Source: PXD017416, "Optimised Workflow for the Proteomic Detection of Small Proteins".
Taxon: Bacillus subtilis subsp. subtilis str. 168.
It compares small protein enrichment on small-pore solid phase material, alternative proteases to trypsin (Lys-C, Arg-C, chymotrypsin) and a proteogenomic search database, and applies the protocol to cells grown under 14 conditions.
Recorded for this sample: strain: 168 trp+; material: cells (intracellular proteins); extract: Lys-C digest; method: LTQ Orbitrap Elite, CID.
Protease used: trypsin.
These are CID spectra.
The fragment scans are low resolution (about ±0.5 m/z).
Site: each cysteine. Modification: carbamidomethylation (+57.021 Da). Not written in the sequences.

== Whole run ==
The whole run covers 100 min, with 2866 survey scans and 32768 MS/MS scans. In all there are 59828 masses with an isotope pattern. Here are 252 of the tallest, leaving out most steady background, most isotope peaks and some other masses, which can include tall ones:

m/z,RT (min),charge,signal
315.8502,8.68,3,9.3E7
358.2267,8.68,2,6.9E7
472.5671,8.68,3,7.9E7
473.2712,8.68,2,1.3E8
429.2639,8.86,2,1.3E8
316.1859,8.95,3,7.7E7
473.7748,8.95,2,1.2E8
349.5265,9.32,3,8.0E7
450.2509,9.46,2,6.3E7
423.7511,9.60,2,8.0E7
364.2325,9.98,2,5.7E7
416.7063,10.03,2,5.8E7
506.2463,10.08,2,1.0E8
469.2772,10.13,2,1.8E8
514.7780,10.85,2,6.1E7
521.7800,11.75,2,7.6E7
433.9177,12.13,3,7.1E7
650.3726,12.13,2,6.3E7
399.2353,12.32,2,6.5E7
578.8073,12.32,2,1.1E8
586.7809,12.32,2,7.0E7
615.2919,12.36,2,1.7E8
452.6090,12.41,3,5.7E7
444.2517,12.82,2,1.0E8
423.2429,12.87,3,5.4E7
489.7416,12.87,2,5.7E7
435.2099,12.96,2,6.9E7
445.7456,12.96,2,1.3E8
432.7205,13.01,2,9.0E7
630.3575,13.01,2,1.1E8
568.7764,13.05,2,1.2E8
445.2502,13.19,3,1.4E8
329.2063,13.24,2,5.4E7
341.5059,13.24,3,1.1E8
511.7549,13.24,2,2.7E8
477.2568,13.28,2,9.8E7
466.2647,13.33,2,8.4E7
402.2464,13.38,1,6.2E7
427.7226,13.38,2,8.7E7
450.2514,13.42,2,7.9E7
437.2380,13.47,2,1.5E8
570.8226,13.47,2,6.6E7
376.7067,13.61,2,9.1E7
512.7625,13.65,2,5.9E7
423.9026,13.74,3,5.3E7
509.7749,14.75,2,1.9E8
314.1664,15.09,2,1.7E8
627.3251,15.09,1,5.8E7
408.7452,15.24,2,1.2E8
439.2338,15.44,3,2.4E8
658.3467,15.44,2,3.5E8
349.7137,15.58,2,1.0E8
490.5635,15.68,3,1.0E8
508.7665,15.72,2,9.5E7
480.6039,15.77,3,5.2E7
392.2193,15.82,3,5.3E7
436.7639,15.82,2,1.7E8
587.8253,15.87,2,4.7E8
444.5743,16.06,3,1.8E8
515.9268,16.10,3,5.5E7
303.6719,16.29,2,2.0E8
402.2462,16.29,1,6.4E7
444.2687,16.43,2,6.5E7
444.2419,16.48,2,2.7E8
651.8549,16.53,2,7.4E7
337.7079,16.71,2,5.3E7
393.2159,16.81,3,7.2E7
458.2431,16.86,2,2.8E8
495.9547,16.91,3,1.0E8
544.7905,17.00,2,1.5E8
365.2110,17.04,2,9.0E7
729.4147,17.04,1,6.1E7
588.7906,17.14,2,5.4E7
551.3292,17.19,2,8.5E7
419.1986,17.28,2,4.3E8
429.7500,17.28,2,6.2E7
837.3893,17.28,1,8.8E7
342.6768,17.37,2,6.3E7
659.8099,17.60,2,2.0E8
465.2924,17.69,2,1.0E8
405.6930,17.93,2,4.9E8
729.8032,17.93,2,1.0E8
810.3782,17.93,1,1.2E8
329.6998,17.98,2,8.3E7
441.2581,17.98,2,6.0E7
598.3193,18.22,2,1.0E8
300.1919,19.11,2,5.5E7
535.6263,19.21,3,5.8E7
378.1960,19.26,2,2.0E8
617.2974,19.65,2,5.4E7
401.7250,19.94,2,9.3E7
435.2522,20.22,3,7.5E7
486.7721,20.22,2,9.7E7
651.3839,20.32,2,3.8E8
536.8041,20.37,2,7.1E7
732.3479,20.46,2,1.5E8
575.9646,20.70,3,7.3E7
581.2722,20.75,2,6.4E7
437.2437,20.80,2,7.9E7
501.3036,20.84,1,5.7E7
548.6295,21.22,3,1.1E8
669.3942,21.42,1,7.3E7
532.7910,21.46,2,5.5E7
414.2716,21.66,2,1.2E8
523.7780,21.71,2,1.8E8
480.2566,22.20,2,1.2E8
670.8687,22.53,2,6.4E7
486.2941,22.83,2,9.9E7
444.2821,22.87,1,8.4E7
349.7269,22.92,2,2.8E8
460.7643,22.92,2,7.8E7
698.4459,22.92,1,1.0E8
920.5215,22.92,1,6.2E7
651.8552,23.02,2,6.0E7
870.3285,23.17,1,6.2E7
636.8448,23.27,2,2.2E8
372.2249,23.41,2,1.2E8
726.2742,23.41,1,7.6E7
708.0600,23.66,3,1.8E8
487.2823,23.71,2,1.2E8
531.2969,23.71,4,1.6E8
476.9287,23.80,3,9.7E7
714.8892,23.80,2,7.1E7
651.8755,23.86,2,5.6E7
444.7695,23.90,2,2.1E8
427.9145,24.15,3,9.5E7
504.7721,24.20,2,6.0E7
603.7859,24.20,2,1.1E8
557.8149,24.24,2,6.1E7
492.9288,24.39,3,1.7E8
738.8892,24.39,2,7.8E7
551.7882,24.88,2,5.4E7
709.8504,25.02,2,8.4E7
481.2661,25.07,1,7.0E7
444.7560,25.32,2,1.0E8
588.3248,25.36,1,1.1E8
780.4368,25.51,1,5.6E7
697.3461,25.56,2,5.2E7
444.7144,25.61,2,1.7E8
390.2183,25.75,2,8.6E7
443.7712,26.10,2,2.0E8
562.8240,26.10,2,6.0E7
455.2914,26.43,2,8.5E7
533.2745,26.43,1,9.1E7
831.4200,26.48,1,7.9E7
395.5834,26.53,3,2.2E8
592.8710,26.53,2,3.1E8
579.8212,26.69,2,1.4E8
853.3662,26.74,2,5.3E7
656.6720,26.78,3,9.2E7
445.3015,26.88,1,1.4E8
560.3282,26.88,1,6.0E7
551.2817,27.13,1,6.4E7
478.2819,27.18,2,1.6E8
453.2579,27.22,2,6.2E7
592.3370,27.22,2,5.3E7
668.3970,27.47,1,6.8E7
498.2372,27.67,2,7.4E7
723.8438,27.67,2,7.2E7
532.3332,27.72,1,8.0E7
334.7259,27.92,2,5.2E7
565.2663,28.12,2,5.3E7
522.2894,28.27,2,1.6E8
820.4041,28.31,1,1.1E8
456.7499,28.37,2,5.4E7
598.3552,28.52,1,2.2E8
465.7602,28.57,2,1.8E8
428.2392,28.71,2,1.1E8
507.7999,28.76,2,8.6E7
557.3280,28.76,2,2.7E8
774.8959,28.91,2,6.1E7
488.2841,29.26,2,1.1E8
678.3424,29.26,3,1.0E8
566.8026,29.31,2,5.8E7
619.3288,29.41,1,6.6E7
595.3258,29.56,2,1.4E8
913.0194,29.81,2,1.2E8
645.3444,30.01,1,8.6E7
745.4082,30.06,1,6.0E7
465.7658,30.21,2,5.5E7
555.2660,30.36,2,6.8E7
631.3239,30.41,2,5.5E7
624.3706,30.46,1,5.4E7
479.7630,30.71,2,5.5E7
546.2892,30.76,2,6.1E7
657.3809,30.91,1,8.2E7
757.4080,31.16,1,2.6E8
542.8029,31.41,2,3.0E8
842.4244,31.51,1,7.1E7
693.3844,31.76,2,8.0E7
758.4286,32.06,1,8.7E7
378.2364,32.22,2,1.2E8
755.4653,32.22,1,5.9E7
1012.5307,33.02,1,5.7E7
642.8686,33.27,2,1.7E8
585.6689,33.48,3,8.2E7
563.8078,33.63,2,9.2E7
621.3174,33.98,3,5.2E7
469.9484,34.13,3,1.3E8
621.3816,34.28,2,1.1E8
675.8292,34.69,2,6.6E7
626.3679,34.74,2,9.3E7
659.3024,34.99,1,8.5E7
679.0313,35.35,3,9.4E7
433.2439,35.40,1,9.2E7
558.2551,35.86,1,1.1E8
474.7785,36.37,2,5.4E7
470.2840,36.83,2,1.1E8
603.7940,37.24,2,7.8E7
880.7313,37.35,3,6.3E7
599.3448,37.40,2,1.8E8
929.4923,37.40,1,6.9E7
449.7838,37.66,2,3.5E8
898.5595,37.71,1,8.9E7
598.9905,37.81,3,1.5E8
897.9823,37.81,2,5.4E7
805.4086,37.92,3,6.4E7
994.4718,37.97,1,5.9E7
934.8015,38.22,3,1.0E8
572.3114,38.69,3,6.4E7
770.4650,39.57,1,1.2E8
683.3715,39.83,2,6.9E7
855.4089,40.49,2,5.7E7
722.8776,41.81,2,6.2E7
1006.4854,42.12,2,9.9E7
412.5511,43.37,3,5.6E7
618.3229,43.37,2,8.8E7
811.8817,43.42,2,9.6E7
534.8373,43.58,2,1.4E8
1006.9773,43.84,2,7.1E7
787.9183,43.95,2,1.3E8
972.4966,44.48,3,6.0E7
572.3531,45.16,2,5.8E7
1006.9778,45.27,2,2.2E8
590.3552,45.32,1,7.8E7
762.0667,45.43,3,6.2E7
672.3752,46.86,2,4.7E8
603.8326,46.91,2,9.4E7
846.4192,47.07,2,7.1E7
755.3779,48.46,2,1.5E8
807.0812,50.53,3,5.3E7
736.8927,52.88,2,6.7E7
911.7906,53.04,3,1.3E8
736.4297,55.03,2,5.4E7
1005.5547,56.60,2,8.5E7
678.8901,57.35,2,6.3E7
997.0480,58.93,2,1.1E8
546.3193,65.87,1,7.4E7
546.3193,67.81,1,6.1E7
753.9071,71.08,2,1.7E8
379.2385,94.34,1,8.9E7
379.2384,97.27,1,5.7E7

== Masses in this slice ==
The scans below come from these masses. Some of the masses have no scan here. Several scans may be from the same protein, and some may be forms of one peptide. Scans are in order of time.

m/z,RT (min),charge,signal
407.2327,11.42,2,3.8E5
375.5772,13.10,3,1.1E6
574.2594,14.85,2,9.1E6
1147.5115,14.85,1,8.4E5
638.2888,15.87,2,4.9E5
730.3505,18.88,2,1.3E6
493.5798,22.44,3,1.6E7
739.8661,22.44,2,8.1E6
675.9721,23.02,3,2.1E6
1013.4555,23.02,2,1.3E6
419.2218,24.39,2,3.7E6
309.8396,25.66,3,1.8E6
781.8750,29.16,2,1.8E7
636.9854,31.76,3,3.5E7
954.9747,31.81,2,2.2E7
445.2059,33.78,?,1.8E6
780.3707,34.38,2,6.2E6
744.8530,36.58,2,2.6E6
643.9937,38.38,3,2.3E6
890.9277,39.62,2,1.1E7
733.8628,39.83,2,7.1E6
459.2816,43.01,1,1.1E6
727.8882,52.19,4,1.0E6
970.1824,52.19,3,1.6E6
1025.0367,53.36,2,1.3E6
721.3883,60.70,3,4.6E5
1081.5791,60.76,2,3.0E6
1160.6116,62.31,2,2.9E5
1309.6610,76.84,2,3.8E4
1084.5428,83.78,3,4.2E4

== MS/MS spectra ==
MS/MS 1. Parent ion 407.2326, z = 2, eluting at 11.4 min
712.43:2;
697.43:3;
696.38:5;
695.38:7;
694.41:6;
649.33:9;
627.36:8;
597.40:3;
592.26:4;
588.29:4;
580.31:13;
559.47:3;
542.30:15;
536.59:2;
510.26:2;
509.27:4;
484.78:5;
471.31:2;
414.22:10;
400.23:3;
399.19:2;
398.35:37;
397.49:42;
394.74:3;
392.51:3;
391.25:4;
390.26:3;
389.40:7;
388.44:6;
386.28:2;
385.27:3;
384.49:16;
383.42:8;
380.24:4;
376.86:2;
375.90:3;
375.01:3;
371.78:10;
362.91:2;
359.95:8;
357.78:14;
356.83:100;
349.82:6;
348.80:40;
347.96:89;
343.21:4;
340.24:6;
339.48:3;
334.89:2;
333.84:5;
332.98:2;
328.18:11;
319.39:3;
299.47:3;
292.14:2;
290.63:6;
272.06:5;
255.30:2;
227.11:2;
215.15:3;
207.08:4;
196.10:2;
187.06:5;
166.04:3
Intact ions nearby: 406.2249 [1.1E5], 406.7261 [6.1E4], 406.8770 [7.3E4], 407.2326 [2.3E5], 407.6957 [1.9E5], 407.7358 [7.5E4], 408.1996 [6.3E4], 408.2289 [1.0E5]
Ion assignments: 187.06 (y2 +PA); 343.21 (y3 +R); 414.22 (y4 +A); 542.30 (y5 +Q); 328.18 (y6++ +L); 712.43 (y7 +G); 356.83 (y7++); 272.06 (b3 +TGL); 400.23 (b4 +Q); 471.31 (b5 +A); 627.36 (b6 +R); 695.38 (y7-NH3)
Putative peptide: TGLQARPA - very strong, 99%

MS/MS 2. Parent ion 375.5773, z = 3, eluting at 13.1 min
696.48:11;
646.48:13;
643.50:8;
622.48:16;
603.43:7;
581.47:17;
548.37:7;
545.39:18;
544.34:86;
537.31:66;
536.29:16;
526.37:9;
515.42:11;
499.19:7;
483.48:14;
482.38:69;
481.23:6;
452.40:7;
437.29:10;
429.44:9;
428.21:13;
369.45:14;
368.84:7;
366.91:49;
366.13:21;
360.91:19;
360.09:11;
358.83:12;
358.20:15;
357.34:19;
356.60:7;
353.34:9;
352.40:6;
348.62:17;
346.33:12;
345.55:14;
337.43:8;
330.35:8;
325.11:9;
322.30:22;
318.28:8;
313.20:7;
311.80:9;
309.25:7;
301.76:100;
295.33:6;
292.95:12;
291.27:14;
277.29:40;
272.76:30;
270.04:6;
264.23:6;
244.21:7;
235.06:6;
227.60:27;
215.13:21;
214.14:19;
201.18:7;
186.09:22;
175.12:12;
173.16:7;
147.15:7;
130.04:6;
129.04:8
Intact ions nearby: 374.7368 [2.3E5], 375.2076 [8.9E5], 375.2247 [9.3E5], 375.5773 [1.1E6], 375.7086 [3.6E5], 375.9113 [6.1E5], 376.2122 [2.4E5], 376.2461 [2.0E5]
Ion assignments: 147.15 (y1 +K); 244.21 (y2 +P); 544.34 (y5 +N[+0.9840]GK); 272.76 (y5++); 643.50 (y6 +V); 322.30 (y6++); 482.38 (b4); 581.47 (b5 +V); 291.27 (b5++); 696.48 (b6 +N[+0.9840]); 129.04 (y1-H2O or b2++); 483.48 (b4 iso1); 545.39 (y5 iso1)
Putative peptide: VRILVN[+0.9840]GKPK - very strong, 99%

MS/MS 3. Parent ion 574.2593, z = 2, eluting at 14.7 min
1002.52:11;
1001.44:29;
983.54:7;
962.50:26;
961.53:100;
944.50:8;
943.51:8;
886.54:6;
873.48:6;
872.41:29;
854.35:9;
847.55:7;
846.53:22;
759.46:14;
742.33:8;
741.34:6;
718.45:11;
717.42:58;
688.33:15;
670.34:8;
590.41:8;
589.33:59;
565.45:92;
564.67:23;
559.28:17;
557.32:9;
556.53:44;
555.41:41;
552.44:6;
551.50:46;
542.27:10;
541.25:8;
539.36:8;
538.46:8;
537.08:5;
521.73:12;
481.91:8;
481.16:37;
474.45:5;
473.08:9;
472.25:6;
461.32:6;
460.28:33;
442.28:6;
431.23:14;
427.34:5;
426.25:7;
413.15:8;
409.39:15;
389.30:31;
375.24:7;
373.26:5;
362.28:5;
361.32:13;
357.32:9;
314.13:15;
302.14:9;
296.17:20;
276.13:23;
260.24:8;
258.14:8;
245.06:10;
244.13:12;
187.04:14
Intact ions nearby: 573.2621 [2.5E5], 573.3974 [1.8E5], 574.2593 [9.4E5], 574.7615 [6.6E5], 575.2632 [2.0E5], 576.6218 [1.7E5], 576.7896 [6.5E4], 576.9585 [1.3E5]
Ion assignments: 276.13 (y2 +EK); 389.30 (y3 +L); 460.28 (y4 +A); 589.33 (y5 +E); 717.42 (y6 +Q); 846.53 (y7 +E); 961.53 (y8 +D); 481.16 (y8++); 187.04 (b2 +GE); 302.14 (b3 +D); 431.23 (b4 +E); 559.28 (b5 +Q); 688.33 (b6 +E); 759.46 (b7 +A); 872.41 (b8 +L); 1001.44 (b9 +E); 258.14 (y2-H2O); 442.28 (y4-H2O); 943.51 (y8-H2O); 944.50 (y8-NH3); 413.15 (b4-H2O); 541.25 (b5-H2O); 542.27 (b5-NH3); 670.34 (b6-H2O); 741.34 (b7-H2O); 742.33 (b7-NH3); 854.35 (b8-H2O); 983.54 (b9-H2O); 565.45 (precursor-H2O++); 461.32 (y4 iso1); 590.41 (y5 iso1); 718.45 (y6 iso1); 847.55 (y7 iso1); 873.48 (b8 iso1); 962.50 (y8 iso1); 1002.52 (b9 iso1)
Putative peptide: GEDEQEALEK - very strong, 99%

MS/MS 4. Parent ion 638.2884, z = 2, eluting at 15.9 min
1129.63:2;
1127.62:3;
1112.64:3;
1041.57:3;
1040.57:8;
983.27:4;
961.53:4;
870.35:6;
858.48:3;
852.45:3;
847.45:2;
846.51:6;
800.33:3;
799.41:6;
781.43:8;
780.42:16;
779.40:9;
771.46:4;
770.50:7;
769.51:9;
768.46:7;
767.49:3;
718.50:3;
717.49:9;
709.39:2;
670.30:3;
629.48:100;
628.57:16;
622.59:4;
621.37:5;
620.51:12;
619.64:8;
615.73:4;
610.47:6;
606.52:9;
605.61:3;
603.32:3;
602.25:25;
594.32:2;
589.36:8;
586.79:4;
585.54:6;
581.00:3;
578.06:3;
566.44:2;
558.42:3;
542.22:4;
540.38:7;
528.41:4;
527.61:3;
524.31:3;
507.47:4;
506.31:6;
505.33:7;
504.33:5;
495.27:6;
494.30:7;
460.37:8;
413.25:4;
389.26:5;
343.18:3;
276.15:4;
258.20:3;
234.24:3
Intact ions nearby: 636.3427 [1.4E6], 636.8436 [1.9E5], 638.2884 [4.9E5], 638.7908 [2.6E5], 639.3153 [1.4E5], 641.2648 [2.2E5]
Compared with scan 3, this peptide measures about 128.06 Da heavier. Recurring here: that scan's y2, y3, y4, y5, y6, y7 and y8.
Ion assignments: 276.15 (y2 +EK); 389.26 (y3 +L); 460.37 (y4 +A); 589.36 (y5 +E); 717.49 (y6 +Q); 846.51 (y7 +E); 961.53 (y8 +D); 258.20 (y2-H2O); 413.25 (b4-NH3); 542.22 (b5-NH3); 670.30 (b6-NH3); 799.41 (b7-NH3); 870.35 (b8-NH3); 1112.64 (b10-NH3); 629.48 (precursor-H2O++); 718.50 (y6 iso1); 800.33 (b7-NH3 iso1); 847.45 (y7 iso1)
Putative peptide: QGEDEQEALEK - very strong, 99%

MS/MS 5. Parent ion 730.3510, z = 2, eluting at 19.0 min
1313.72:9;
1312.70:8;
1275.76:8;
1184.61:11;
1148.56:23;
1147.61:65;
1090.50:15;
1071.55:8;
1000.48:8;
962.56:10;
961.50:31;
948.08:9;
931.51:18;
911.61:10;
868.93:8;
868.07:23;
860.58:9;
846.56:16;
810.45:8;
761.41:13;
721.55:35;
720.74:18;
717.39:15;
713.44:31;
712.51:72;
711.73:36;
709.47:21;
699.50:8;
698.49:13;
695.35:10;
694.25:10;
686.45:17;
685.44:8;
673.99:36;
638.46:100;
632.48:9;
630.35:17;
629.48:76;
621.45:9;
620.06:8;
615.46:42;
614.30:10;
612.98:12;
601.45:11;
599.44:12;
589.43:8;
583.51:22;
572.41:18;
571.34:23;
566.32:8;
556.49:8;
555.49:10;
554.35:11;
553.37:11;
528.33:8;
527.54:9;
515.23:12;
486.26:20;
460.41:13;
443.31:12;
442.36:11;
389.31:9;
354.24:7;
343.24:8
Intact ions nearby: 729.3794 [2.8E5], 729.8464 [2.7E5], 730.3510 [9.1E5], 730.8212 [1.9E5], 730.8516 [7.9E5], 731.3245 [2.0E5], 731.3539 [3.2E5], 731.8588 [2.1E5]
Compared with scan 4, this peptide measures about 184.13 Da heavier. Recurring here: that scan's y3, y4, y5, y6, y7 and y8.
Ion assignments: 389.31 (y3 +LEK); 460.41 (y4 +A); 589.43 (y5 +E); 717.39 (y6 +Q); 846.56 (y7 +E); 961.50 (y8 +D); 1090.50 (y9 +E); 1147.61 (y10 +G); 1275.76 (y11 +Q); 638.46 (y11++); 673.99 (y12++ +A); 614.30 (b6); 1000.48 (b9 +EQE); 1071.55 (b10 +A); 1184.61 (b11 +L); 1313.72 (b12 +E); 442.36 (y4-H2O); 443.31 (y4-NH3); 571.34 (y5-H2O); 629.48 (y11-H2O++); 721.55 (precursor-H2O++); 962.56 (y8 iso1); 1148.56 (y10 iso1)
Putative peptide: IAQGEDEQEALEK - very strong, 99%

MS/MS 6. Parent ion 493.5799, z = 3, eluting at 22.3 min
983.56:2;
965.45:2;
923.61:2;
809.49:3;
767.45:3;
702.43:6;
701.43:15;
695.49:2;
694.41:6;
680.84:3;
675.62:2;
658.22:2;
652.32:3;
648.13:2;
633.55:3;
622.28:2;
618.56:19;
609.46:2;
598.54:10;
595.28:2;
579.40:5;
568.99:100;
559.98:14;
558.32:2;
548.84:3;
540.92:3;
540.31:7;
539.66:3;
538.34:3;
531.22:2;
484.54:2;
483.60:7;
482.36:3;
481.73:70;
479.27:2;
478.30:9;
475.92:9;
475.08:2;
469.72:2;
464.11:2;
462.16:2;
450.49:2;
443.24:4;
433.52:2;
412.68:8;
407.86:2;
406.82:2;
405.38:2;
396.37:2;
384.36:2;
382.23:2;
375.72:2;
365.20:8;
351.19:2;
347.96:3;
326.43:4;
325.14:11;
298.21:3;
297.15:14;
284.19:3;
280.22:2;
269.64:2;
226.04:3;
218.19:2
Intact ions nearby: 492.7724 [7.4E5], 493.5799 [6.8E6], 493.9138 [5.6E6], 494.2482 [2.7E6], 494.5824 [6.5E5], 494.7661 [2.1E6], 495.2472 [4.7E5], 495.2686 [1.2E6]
Ion assignments: 365.20 (y3 +FAK); 478.30 (y4 +L); 579.40 (y5 +T); 694.41 (y6 +D); 809.49 (y7 +D); 405.38 (y7++); 923.61 (y9 +GG); 540.31 (y10++ +R); 568.99 (y11++ +G); 618.56 (y12++ +V); 675.62 (y13++ +N); 559.98 (y11-H2O++); 325.14 (b3-H2O); 538.34 (b5-H2O); 652.32 (b7-H2O); 479.27 (y4 iso1); 695.49 (y6 iso1)
Putative peptide: ENVGRGGDDTLFAK - very strong, 99%

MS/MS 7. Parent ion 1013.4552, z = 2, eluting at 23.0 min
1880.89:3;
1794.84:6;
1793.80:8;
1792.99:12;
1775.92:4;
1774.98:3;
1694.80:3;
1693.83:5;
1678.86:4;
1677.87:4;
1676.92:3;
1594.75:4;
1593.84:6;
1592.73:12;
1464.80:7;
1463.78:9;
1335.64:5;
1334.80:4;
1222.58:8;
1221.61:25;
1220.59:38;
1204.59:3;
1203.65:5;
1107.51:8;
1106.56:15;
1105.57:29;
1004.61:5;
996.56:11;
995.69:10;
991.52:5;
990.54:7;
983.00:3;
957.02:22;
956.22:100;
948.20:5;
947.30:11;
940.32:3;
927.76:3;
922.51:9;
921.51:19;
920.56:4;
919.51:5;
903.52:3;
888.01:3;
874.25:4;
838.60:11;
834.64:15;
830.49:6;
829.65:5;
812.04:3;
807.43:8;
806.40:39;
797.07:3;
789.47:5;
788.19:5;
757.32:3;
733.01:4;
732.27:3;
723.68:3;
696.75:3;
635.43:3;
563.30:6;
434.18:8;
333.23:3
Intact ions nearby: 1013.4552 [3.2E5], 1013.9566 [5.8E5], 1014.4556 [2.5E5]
Ion assignments: 333.23 (y3 +VSK); 434.18 (y4 +T); 563.30 (y5 +E); 806.40 (y7 +NE); 921.51 (y8 +D); 834.64 (y14++); 956.22 (y17++ +GGE); 635.43 (b6); 919.51 (b8 +QR); 990.54 (b9 +A); 1105.57 (b10 +D); 1220.59 (b11 +D); 1463.78 (b13 +NE); 1592.73 (b14 +E); 1693.83 (b15 +T); 1792.99 (b16 +V); 789.47 (y7-NH3); 903.52 (y8-H2O); 947.30 (y17-H2O++); 1203.65 (b11-NH3); 838.60 (b15-H2O++); 1775.92 (b16-NH3); 1004.61 (precursor-H2O++); 807.43 (y7 iso1); 922.51 (y8 iso1); 991.52 (b9 iso1); 1106.56 (b10 iso1); 1204.59 (b11-NH3 iso1); 1221.61 (b11 iso1); 1464.80 (b13 iso1); 1593.84 (b14 iso1); 1694.80 (b15 iso1); 1793.80 (b16 iso1)
Putative peptide: DGGELYQRADDNEETVSK - very strong, 99%

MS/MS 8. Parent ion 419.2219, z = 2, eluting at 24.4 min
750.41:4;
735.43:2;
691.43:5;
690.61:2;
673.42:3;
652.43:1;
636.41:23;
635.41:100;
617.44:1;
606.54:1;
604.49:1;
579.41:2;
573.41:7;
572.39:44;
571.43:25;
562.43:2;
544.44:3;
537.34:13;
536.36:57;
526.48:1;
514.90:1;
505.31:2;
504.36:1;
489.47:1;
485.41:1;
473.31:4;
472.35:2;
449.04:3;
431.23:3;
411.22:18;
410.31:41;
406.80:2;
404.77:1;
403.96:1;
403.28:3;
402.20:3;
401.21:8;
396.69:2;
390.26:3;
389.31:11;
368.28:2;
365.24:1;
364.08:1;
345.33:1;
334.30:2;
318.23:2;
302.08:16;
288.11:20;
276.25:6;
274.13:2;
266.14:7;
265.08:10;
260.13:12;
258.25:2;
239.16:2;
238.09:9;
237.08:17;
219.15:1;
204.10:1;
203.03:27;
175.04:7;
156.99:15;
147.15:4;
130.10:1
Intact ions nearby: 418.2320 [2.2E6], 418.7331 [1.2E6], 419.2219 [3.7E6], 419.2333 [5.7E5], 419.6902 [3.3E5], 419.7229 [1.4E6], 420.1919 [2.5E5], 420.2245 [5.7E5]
Ion assignments: 147.15 (y1 +K); 276.25 (y2 +E); 389.31 (y3 +L); 536.36 (y4 +F); 635.41 (y5 +V); 318.23 (y5++); 750.41 (y6 +D); 203.03 (b2 +SD); 302.08 (b3 +V); 562.43 (b5 +FL); 691.43 (b6 +E); 258.25 (y2-H2O); 431.23 (b4-H2O); 544.44 (b5-H2O); 673.42 (b6-H2O); 175.04 (a2); 410.31 (precursor-H2O++); 390.26 (y3 iso1); 537.34 (y4 iso1); 636.41 (y5 iso1)
Putative peptide: SDVFLEK - very strong, 99%

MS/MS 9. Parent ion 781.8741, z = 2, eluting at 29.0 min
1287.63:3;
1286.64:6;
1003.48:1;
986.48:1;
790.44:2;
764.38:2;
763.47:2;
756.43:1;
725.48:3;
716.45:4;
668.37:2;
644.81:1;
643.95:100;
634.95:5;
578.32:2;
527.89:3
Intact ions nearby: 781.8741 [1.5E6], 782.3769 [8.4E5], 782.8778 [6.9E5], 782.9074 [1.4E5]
Ion assignments: 1286.64 (y13); 643.95 (y13++); 725.48 (y14++ +Y); 634.95 (y13-H2O++); 756.43 (b7-NH3); 1287.63 (y13 iso1)
Putative peptide: IYPGENVGRGGDDTL - strong, 90%

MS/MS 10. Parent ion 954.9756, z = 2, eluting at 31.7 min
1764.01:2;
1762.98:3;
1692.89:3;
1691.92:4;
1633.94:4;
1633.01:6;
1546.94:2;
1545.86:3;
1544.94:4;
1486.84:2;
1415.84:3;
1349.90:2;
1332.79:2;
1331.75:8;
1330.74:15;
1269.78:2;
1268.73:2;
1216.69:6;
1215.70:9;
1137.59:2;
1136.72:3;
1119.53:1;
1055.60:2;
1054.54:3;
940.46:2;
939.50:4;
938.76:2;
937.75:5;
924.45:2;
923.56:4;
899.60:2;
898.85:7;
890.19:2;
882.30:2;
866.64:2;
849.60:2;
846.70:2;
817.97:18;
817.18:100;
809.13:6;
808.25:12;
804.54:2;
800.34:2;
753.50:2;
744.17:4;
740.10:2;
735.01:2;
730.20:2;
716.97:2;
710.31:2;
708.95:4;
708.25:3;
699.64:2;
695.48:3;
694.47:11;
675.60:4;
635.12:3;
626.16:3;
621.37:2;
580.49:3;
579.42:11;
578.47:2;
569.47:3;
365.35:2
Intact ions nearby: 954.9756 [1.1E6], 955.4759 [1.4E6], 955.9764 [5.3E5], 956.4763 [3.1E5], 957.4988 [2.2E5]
Compared with scan 6, the neutral mass is about 430.22 Da heavier. The peaks in common include that scan's y3, y5, y6, y9 and y13++.
Ion assignments: 365.35 (y3 +FAK); 579.42 (y5 +TL); 694.47 (y6 +D); 923.56 (y9 +GGD); 1136.72 (y11 +GR); 675.60 (y13++ +NV); 1633.01 (y16 +PGE); 817.18 (y16++); 1215.70 (b12); 1330.74 (b13 +D); 1544.94 (b15 +TL); 1691.92 (b16 +F); 1762.98 (b17 +A); 849.60 (y8-NH3); 808.25 (y16-H2O++); 580.49 (y5 iso1); 695.48 (y6 iso1); 924.45 (y9 iso1); 1137.59 (y11 iso1); 1216.69 (b12 iso1); 1545.86 (b15 iso1); 1633.94 (y16 iso1); 1692.89 (b16 iso1); 1764.01 (b17 iso1)
Putative peptide: IYPGENVGRGGDDTLFAK - very strong, 99%

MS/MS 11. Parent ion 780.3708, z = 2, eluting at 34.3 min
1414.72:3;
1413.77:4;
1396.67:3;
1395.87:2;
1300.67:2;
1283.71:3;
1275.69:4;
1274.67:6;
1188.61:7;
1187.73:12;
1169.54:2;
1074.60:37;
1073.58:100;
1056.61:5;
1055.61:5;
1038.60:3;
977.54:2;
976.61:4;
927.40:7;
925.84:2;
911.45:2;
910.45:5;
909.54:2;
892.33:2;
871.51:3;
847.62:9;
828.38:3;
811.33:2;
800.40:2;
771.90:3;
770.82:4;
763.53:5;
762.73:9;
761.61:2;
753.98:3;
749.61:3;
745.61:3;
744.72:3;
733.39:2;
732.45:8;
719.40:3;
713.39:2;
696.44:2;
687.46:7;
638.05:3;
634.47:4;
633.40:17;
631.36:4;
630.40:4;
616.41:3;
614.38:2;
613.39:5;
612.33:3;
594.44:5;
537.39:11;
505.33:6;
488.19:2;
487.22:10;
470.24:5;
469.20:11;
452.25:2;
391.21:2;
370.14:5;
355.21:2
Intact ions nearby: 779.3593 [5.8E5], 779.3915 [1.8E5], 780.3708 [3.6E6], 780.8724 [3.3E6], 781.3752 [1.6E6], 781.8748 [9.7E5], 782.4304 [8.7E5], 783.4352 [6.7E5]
Ion assignments: 391.21 (y3 +MIK); 505.33 (y4 +N); 633.40 (y5 +Q); 732.45 (y6 +V); 847.62 (y7 +D); 976.61 (y8 +E); 1073.58 (y9 +P); 537.39 (y9++); 1187.73 (y10 +N); 594.44 (y10++); 1274.67 (y11 +S); 638.05 (y11++); 687.46 (y12++ +V); 487.22 (b5); 713.39 (b7 +PE); 828.38 (b8 +D); 927.40 (b9 +V); 1300.67 (b12 +QNM); 1413.77 (b13 +I); 616.41 (y5-NH3); 1056.61 (y9-NH3); 355.21 (b4-H2O); 469.20 (b5-H2O); 696.44 (b7-NH3); 811.33 (b8-NH3); 909.54 (b9-H2O); 910.45 (b9-NH3); 1038.60 (b10-NH3); 1283.71 (b12-NH3); 1396.67 (b13-NH3); 800.40 (a8); 634.47 (y5 iso1); 733.39 (y6 iso1); 911.45 (b9-NH3 iso1); 977.54 (y8 iso1); 1074.60 (y9 iso1); 1188.61 (y10 iso1); 1275.69 (y11 iso1); 1414.72 (b13 iso1)
Putative peptide: ADVSNPEDVQNMIK - very strong, 99%

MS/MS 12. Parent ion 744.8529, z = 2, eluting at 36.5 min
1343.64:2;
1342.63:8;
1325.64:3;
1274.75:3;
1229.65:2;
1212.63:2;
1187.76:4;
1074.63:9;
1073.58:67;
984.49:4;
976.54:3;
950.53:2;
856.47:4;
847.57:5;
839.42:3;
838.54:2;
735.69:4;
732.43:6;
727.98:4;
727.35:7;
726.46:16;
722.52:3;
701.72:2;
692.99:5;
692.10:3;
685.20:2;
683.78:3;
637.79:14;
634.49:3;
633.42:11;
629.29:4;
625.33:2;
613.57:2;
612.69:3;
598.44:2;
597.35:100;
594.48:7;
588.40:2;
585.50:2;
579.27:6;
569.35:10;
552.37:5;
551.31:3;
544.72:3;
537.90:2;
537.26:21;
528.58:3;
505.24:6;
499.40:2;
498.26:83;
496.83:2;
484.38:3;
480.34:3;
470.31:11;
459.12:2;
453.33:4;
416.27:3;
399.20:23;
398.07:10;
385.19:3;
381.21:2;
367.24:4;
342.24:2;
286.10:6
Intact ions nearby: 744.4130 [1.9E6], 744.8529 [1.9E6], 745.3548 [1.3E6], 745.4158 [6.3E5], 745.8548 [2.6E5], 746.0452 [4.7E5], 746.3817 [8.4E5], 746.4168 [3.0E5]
Compared with scan 11, the neutral mass is about 71.04 Da lighter. The peaks in common include that scan's y7, y8, y9, y9++, y10, y10++, y11 and y11++. Shifted by that mass: scan 11's b5 to 416.27 (b4 here), b9 to 856.47 (b8 here), b12 to 1229.65 (b11 here), b13 to 1342.63 (b12 here).
Ion assignments: 505.24 (y4); 633.42 (y5 +Q); 732.43 (y6 +V); 847.57 (y7 +D); 976.54 (y8 +E); 1073.58 (y9 +P); 537.26 (y9++); 1187.76 (y10 +N); 594.48 (y10++); 1274.75 (y11 +S); 637.79 (y11++); 416.27 (b4); 856.47 (b8); 984.49 (b9 +Q); 1229.65 (b11 +NM); 1342.63 (b12 +I); 399.20 (b4-NH3); 625.33 (b6-NH3); 838.54 (b8-H2O); 839.42 (b8-NH3); 1212.63 (b11-NH3); 1325.64 (b12-NH3); 634.49 (y5 iso1); 1074.63 (y9 iso1); 1343.64 (b12 iso1)
Putative peptide: DVSNPEDVQNMIK - very strong, 99%

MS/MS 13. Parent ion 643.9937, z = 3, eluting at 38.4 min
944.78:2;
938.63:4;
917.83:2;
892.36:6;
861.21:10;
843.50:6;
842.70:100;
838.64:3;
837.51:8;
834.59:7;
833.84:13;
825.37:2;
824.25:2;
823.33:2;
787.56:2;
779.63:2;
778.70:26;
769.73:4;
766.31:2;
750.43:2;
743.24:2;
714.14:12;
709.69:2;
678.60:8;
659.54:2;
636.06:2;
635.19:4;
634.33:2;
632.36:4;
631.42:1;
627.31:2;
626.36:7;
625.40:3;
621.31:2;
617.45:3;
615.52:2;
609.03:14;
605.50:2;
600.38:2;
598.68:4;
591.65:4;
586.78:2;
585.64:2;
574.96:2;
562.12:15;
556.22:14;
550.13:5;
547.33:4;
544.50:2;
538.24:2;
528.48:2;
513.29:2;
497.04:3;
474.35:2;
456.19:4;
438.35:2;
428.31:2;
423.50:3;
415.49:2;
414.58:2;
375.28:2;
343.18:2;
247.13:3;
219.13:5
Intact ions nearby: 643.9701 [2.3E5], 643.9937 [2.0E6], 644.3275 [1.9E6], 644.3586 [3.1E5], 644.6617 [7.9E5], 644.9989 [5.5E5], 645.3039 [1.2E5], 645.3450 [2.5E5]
Ion assignments: 750.43 (y6); 837.51 (y7 +S); 938.63 (y8 +T); 678.60 (y11++ +NRF); 714.14 (y12++ +A); 778.70 (y13++ +E); 842.70 (y14++ +Q); 562.12 (y14+++); 247.13 (b2 +FV); 423.50 (b7++); 497.04 (b8++ +F); 617.45 (y5-H2O); 556.22 (y14-H2O+++); 219.13 (a2); 833.84 (y14-H2O++ or y14-NH3++); 838.64 (y7 iso1)
Putative peptide: FVQEANRFTSDVFLEK - very strong, 99%

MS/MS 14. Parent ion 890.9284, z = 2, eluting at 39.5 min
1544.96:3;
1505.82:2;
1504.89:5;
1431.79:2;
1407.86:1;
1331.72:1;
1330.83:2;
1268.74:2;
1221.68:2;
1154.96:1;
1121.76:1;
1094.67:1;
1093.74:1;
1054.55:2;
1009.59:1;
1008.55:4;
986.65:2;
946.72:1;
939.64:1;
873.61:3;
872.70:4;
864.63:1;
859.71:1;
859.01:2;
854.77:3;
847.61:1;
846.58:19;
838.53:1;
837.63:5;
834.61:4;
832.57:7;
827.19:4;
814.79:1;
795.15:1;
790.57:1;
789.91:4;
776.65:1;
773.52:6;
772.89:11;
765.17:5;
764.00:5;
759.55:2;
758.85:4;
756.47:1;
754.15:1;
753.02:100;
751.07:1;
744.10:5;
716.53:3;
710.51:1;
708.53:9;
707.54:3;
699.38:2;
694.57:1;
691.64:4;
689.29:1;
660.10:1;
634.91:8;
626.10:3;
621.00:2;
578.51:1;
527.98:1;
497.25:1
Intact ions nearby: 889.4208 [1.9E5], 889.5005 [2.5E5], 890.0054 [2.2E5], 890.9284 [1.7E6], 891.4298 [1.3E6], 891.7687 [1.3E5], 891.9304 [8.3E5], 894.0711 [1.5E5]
Compared with scan 10, the neutral mass is about 128.09 Da lighter. Shared peaks include scan 10's b15. Moved by the same mass, divided by the ion's charge: scan 10's y11 to 1008.55 (y10 here), y16 to 1504.89 (y15 here), y16++ to 753.02 (y15++ here).
Ion assignments: 1008.55 (y10); 1221.68 (y12 +NV); 1504.89 (y15 +PGE); 753.02 (y15++); 834.61 (y16++ +Y); 773.52 (b7); 1431.79 (b14); 1544.96 (b15 +L); 772.89 (b15++); 846.58 (b16++ +F); 1009.59 (y10 iso1); 1505.82 (y15 iso1)
Putative peptide: IYPGENVGRGGDDTLFA - very strong, 99%

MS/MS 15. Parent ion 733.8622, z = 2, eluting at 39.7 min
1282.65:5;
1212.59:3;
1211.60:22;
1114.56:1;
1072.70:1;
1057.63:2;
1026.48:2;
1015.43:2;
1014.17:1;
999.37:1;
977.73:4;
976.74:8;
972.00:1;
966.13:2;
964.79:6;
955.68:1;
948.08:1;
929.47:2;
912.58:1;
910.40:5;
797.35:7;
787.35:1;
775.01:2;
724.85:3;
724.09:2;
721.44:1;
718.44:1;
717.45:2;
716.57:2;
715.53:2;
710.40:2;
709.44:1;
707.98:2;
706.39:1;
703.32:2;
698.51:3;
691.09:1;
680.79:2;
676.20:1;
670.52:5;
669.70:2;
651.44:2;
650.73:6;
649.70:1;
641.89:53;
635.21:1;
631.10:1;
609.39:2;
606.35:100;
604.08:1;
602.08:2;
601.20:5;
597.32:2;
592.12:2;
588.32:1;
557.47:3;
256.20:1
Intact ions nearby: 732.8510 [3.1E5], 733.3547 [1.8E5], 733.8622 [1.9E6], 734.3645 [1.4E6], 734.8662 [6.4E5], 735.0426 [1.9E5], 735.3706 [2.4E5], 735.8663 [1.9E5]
Ion assignments: 710.40 (y6); 797.35 (y7 +S); 910.40 (y8 +I); 1211.60 (y11 +PGF); 606.35 (y11++); 1282.65 (y12 +A); 641.89 (y12++); 698.51 (y13++ +I); 557.47 (b6); 670.52 (b7 +I); 724.85 (precursor-H2O++); 1212.59 (y11 iso1)
Putative peptide: AIAPGFISTDMTDK - very strong, 99%

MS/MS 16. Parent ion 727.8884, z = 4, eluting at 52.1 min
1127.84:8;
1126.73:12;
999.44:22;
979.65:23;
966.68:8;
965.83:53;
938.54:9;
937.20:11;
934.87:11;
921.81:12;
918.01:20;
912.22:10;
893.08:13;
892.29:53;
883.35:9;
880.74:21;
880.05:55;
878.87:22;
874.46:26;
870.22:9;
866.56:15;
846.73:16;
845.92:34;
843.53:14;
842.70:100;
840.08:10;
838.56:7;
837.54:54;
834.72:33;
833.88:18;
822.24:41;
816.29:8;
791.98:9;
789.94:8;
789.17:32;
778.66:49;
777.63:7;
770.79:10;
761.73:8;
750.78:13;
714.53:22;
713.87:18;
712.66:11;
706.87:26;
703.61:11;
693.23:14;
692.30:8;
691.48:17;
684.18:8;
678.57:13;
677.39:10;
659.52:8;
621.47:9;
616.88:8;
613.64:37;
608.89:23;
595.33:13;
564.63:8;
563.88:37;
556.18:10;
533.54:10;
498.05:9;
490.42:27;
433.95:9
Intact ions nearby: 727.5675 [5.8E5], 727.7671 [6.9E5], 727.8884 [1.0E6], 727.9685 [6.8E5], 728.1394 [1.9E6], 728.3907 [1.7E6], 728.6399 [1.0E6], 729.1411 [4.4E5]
Compared with scan 13, this peptide measures about 978.57 Da heavier. The peaks in common include scan 13's y7, y8, y11++, y13++ and y14++.
Ion assignments: 837.54 (y7); 938.54 (y8 +T); 621.47 (y10++ +RF); 678.57 (y11++ +N); 778.66 (y13++ +EA); 842.70 (y14++ +Q); 892.29 (y15++ +V); 965.83 (y16++ +F); 761.73 (y20+++); 880.05 (y23+++ +QAR); 866.56 (b9); 433.95 (b9++); 979.65 (b10 +L); 490.42 (b10++); 1126.73 (b11 +F); 563.88 (b11++); 613.64 (b12++ +V); 677.39 (b13++ +Q); 834.72 (b16++ +EAN); 838.56 (y7 iso1); 1127.84 (b11 iso1)
Putative peptide: TGLQARPAALFVQEANRFTSDVFLEK - very strong, 99%

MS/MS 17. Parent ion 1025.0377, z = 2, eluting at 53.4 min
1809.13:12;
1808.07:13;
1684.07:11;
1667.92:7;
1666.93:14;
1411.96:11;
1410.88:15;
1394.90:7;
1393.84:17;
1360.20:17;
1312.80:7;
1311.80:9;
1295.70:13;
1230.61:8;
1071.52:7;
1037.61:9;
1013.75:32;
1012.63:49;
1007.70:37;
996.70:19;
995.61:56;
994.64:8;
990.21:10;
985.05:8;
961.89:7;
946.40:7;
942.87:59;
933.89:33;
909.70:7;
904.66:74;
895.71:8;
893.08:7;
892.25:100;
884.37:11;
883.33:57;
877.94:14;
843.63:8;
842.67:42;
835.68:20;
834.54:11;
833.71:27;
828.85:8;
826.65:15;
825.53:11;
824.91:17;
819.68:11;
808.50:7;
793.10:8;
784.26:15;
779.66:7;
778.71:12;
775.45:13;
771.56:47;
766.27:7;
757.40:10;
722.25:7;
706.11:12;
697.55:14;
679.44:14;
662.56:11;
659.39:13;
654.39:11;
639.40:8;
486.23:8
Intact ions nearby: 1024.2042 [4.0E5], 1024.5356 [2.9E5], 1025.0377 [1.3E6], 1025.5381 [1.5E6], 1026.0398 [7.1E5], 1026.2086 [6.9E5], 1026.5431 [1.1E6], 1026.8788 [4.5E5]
Ion assignments: 639.40 (y6); 1037.61 (y10); 1808.07 (y17); 904.66 (y17++); 679.44 (b6); 826.65 (b7 +F); 1012.63 (b9 +GE); 1311.80 (b12 +PSD); 1410.88 (b13 +V); 706.11 (b13++); 793.10 (b15++ +SS); 1684.07 (b16 +V); 842.67 (b16++); 892.25 (b17++ +V); 942.87 (b18++ +T); 895.71 (y17-H2O++); 662.56 (b6-NH3); 808.50 (b7-H2O); 994.64 (b9-H2O); 995.61 (b9-NH3); 1393.84 (b13-NH3); 1666.93 (b16-NH3); 883.33 (b8 or b17-H2O++); 996.70 (b9-NH3 iso1); 1013.75 (b9 iso1); 1312.80 (b12 iso1); 1394.90 (b13-NH3 iso1); 1411.96 (b13 iso1); 1667.92 (b16-NH3 iso1); 1809.13 (y17 iso1)
Putative peptide: QIPLARFGEPSDVSSVVTF - very strong, 99%

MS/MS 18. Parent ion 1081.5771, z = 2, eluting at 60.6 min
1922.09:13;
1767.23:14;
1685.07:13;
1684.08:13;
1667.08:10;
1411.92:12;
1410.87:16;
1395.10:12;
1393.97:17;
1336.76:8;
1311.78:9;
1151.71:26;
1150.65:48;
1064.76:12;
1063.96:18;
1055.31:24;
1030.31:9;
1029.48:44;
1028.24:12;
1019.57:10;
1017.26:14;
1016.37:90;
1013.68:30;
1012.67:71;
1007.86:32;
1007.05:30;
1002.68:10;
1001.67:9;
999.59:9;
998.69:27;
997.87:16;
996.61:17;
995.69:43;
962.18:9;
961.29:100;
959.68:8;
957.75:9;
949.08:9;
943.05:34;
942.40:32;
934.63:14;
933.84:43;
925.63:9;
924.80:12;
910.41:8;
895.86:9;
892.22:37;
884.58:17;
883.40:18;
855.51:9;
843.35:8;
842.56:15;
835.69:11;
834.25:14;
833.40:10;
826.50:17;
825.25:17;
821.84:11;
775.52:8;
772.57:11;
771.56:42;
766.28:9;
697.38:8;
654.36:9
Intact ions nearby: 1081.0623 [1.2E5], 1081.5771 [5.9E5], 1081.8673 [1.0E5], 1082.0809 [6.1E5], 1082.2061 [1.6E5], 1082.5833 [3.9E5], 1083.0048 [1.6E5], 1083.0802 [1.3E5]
Against scan 17, this peptide measures about 113.08 Da heavier. Recurring here: that scan's b9, b12, b13, b16, b17++ and b18++. Moved by the same mass, divided by the ion's charge: scan 17's y10 to 1150.65 (y11 here), y17++ to 961.29 (y18++ here).
Ion assignments: 1150.65 (y11); 1336.76 (y13 +GE); 961.29 (y18++); 883.40 (b8); 1012.67 (b9 +E); 1311.78 (b12 +PSD); 1410.87 (b13 +V); 1684.08 (b16 +SSV); 892.22 (b17++ +V); 942.40 (b18++ +T); 1016.37 (b19++ +F); 995.69 (b9-NH3); 855.51 (a8); 996.61 (b9-NH3 iso1); 1013.68 (b9 iso1); 1151.71 (y11 iso1); 1411.92 (b13 iso1); 1685.07 (b16 iso1)
Putative peptide: QIPLARFGEPSDVSSVVTFL - very strong, 99%

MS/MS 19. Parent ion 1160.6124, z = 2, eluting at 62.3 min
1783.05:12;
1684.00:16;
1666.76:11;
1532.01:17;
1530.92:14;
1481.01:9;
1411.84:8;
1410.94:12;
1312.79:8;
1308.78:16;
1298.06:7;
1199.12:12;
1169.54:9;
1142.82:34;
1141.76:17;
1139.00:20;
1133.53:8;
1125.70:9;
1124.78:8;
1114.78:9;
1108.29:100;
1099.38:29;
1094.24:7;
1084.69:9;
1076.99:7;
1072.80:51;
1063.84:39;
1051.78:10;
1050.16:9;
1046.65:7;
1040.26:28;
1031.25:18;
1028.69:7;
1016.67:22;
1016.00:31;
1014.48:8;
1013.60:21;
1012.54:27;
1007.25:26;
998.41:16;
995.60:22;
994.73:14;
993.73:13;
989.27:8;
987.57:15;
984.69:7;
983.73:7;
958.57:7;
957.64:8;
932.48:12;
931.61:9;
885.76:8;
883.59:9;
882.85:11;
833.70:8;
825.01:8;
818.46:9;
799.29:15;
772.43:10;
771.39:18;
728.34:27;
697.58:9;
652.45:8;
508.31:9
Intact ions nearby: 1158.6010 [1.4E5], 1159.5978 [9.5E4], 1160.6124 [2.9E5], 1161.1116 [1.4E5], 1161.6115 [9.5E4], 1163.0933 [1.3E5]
Against scan 18, the neutral mass is about 158.07 Da heavier. Shared peaks include that scan's b8, b9, b13, b16 and b19++. Shifted by that mass, divided by the ion's charge: that scan's y11 to 1308.78 (y13 here), y18++ to 1040.26 (y20++ here).
Ion assignments: 1124.78 (y11); 1308.78 (y13 +PS); 1040.26 (y20++); 883.59 (b8); 1012.54 (b9 +E); 1410.94 (b13); 1684.00 (b16 +SSV); 1783.05 (b17 +V); 1016.00 (b19++ +TF); 1072.80 (b20++ +L); 1108.29 (b21++ +A); 994.73 (b9-H2O); 995.60 (b9-NH3); 1063.84 (b20-H2O++); 1013.60 (b9 iso1); 1411.84 (b13 iso1)
Putative peptide: QIPLARFGEPSDVSSVVTFLAS - strong, 90%

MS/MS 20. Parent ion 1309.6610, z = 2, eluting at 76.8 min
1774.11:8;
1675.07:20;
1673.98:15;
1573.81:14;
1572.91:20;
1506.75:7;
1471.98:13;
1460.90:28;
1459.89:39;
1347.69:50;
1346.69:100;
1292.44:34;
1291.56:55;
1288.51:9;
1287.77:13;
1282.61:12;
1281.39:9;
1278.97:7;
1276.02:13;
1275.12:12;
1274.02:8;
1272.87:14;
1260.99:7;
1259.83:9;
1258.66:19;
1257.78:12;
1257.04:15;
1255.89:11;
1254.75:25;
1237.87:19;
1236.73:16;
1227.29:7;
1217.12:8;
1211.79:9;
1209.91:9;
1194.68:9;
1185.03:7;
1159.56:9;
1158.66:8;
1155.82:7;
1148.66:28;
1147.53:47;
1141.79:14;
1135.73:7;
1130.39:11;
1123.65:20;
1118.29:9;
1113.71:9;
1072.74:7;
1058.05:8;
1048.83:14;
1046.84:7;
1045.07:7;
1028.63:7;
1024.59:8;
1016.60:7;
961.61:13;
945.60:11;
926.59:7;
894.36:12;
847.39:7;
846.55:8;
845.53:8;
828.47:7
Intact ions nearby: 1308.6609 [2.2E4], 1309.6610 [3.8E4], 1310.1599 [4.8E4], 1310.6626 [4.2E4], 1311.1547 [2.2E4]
Ion assignments: 961.61 (y8); 1147.53 (y10 +GE); 1346.69 (y12 +AQ); 1459.89 (y13 +I); 1572.91 (y14 +L); 1673.98 (y15 +T); 1209.91 (y23++); 945.60 (b10); 1046.84 (b11 +T); 1272.87 (b13 +LI); 1471.98 (b15 +AQ); 1258.66 (y11-NH3); 1028.63 (b11-H2O); 1141.79 (b12-H2O); 1254.75 (b13-H2O); 846.55 (y7 or b9); 1148.66 (y10 iso1); 1255.89 (b13-H2O iso1); 1259.83 (y11-NH3 iso1); 1274.02 (b13 iso1); 1347.69 (y12 iso1); 1460.90 (y13 iso1); 1573.81 (y14 iso1)
Putative peptide: SLAVSTGTEVTLIAQGEDEQEALEK - strong, 90%

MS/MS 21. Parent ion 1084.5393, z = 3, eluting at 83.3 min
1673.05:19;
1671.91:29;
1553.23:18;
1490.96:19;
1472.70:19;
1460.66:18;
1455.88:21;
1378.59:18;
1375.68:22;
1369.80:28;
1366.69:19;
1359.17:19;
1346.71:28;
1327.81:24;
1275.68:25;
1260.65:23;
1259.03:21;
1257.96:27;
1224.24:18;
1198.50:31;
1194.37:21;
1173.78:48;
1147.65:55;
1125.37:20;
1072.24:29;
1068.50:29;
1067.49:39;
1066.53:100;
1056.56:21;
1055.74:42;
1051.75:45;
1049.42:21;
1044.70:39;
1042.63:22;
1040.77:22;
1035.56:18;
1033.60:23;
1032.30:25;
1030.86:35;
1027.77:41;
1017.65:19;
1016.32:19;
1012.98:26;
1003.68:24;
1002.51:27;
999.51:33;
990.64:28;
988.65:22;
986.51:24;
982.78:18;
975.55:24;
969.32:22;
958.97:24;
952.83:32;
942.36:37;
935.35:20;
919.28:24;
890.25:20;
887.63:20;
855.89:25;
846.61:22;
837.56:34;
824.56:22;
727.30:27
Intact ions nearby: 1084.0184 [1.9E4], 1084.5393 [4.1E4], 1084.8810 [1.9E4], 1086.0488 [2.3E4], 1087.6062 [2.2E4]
Ion assignments: 846.61 (y7); 1147.65 (y10 +GED); 1275.68 (y11 +Q); 1346.71 (y12 +A); 837.56 (y15++ +TLI); 1030.86 (y19++); 952.83 (b19++); 988.65 (b20++ +A); 1553.23 (b30++); 1194.37 (b24-H2O++); 1072.24 (b22-H2O++ or y20-H2O++); 1173.78 (b12-H2O or y22++); 1460.66 (y28++ or b15-H2O)
Putative peptide: SIMGLMSLAVSTGTEVTLIAQGEDEQEALEK with an M+1 precursor - moderate, 70%; or SIMGLMSLAVSTGTEVTLIAQ[+0.9840]GEDEQEALEK - very weak, 10%

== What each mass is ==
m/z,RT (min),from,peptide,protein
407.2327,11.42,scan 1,TGLQARPA,crh
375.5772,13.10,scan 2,VRILVN[+0.9840]GKPK,rpmB
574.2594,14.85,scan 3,GEDEQEALEK,crh
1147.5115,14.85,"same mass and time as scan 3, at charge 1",GEDEQEALEK,crh
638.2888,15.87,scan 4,QGEDEQEALEK,crh
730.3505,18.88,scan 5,IAQGEDEQEALEK,crh
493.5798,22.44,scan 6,ENVGRGGDDTLFAK,rpmA
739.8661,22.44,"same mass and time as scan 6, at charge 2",ENVGRGGDDTLFAK,rpmA
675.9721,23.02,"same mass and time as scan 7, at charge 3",DGGELYQRADDNEETVSK,adk
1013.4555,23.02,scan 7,DGGELYQRADDNEETVSK,adk
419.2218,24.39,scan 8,SDVFLEK,crh
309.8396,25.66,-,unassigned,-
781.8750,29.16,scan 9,IYPGENVGRGGDDTL,rpmA
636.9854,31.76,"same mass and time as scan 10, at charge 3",IYPGENVGRGGDDTLFAK,rpmA
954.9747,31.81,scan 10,IYPGENVGRGGDDTLFAK,rpmA
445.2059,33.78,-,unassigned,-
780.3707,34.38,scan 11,ADVSNPEDVQNMIK,fabG
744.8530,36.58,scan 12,DVSNPEDVQNMIK,fabG
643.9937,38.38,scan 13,FVQEANRFTSDVFLEK,crh
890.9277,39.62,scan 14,IYPGENVGRGGDDTLFA,rpmA
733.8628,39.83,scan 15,AIAPGFISTDMTDK,fabG
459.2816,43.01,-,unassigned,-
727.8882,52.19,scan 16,TGLQARPAALFVQEANRFTSDVFLEK,crh
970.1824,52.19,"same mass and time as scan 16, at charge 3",TGLQARPAALFVQEANRFTSDVFLEK,crh
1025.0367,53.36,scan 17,QIPLARFGEPSDVSSVVTF,fabG
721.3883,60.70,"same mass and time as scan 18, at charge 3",QIPLARFGEPSDVSSVVTFL,fabG
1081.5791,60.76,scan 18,QIPLARFGEPSDVSSVVTFL,fabG
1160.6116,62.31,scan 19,QIPLARFGEPSDVSSVVTFLAS,fabG
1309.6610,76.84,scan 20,SLAVSTGTEVTLIAQGEDEQEALEK,crh
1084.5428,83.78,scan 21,SIMGLMSLAVSTGTEVTLIAQGEDEQEALEK with an M+1 precursor (uncertain),"crh, if the peptide is right"

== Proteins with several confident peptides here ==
- Scans 1, 3, 4, 5, 8, 13, 16 and 20: 8 peptides of HPr-like protein Crh (crh, O06976). These scans cover residues 12-37 and 52-76 of its 85 residues. Scan 21 may belong here too.
- Scans 6, 9, 10 and 14: 4 peptides of Large ribosomal subunit protein bL27 (rpmA, P05657). These scans cover residues 53-70 of its 94 residues.
- Scans 11, 12, 15, 17, 18 and 19: 6 peptides of 3-oxoacyl-[acyl-carrier-protein] reductase FabG (fabG, P51831). These scans cover residues 61-74, 181-194 and 206-227 of its 246 residues.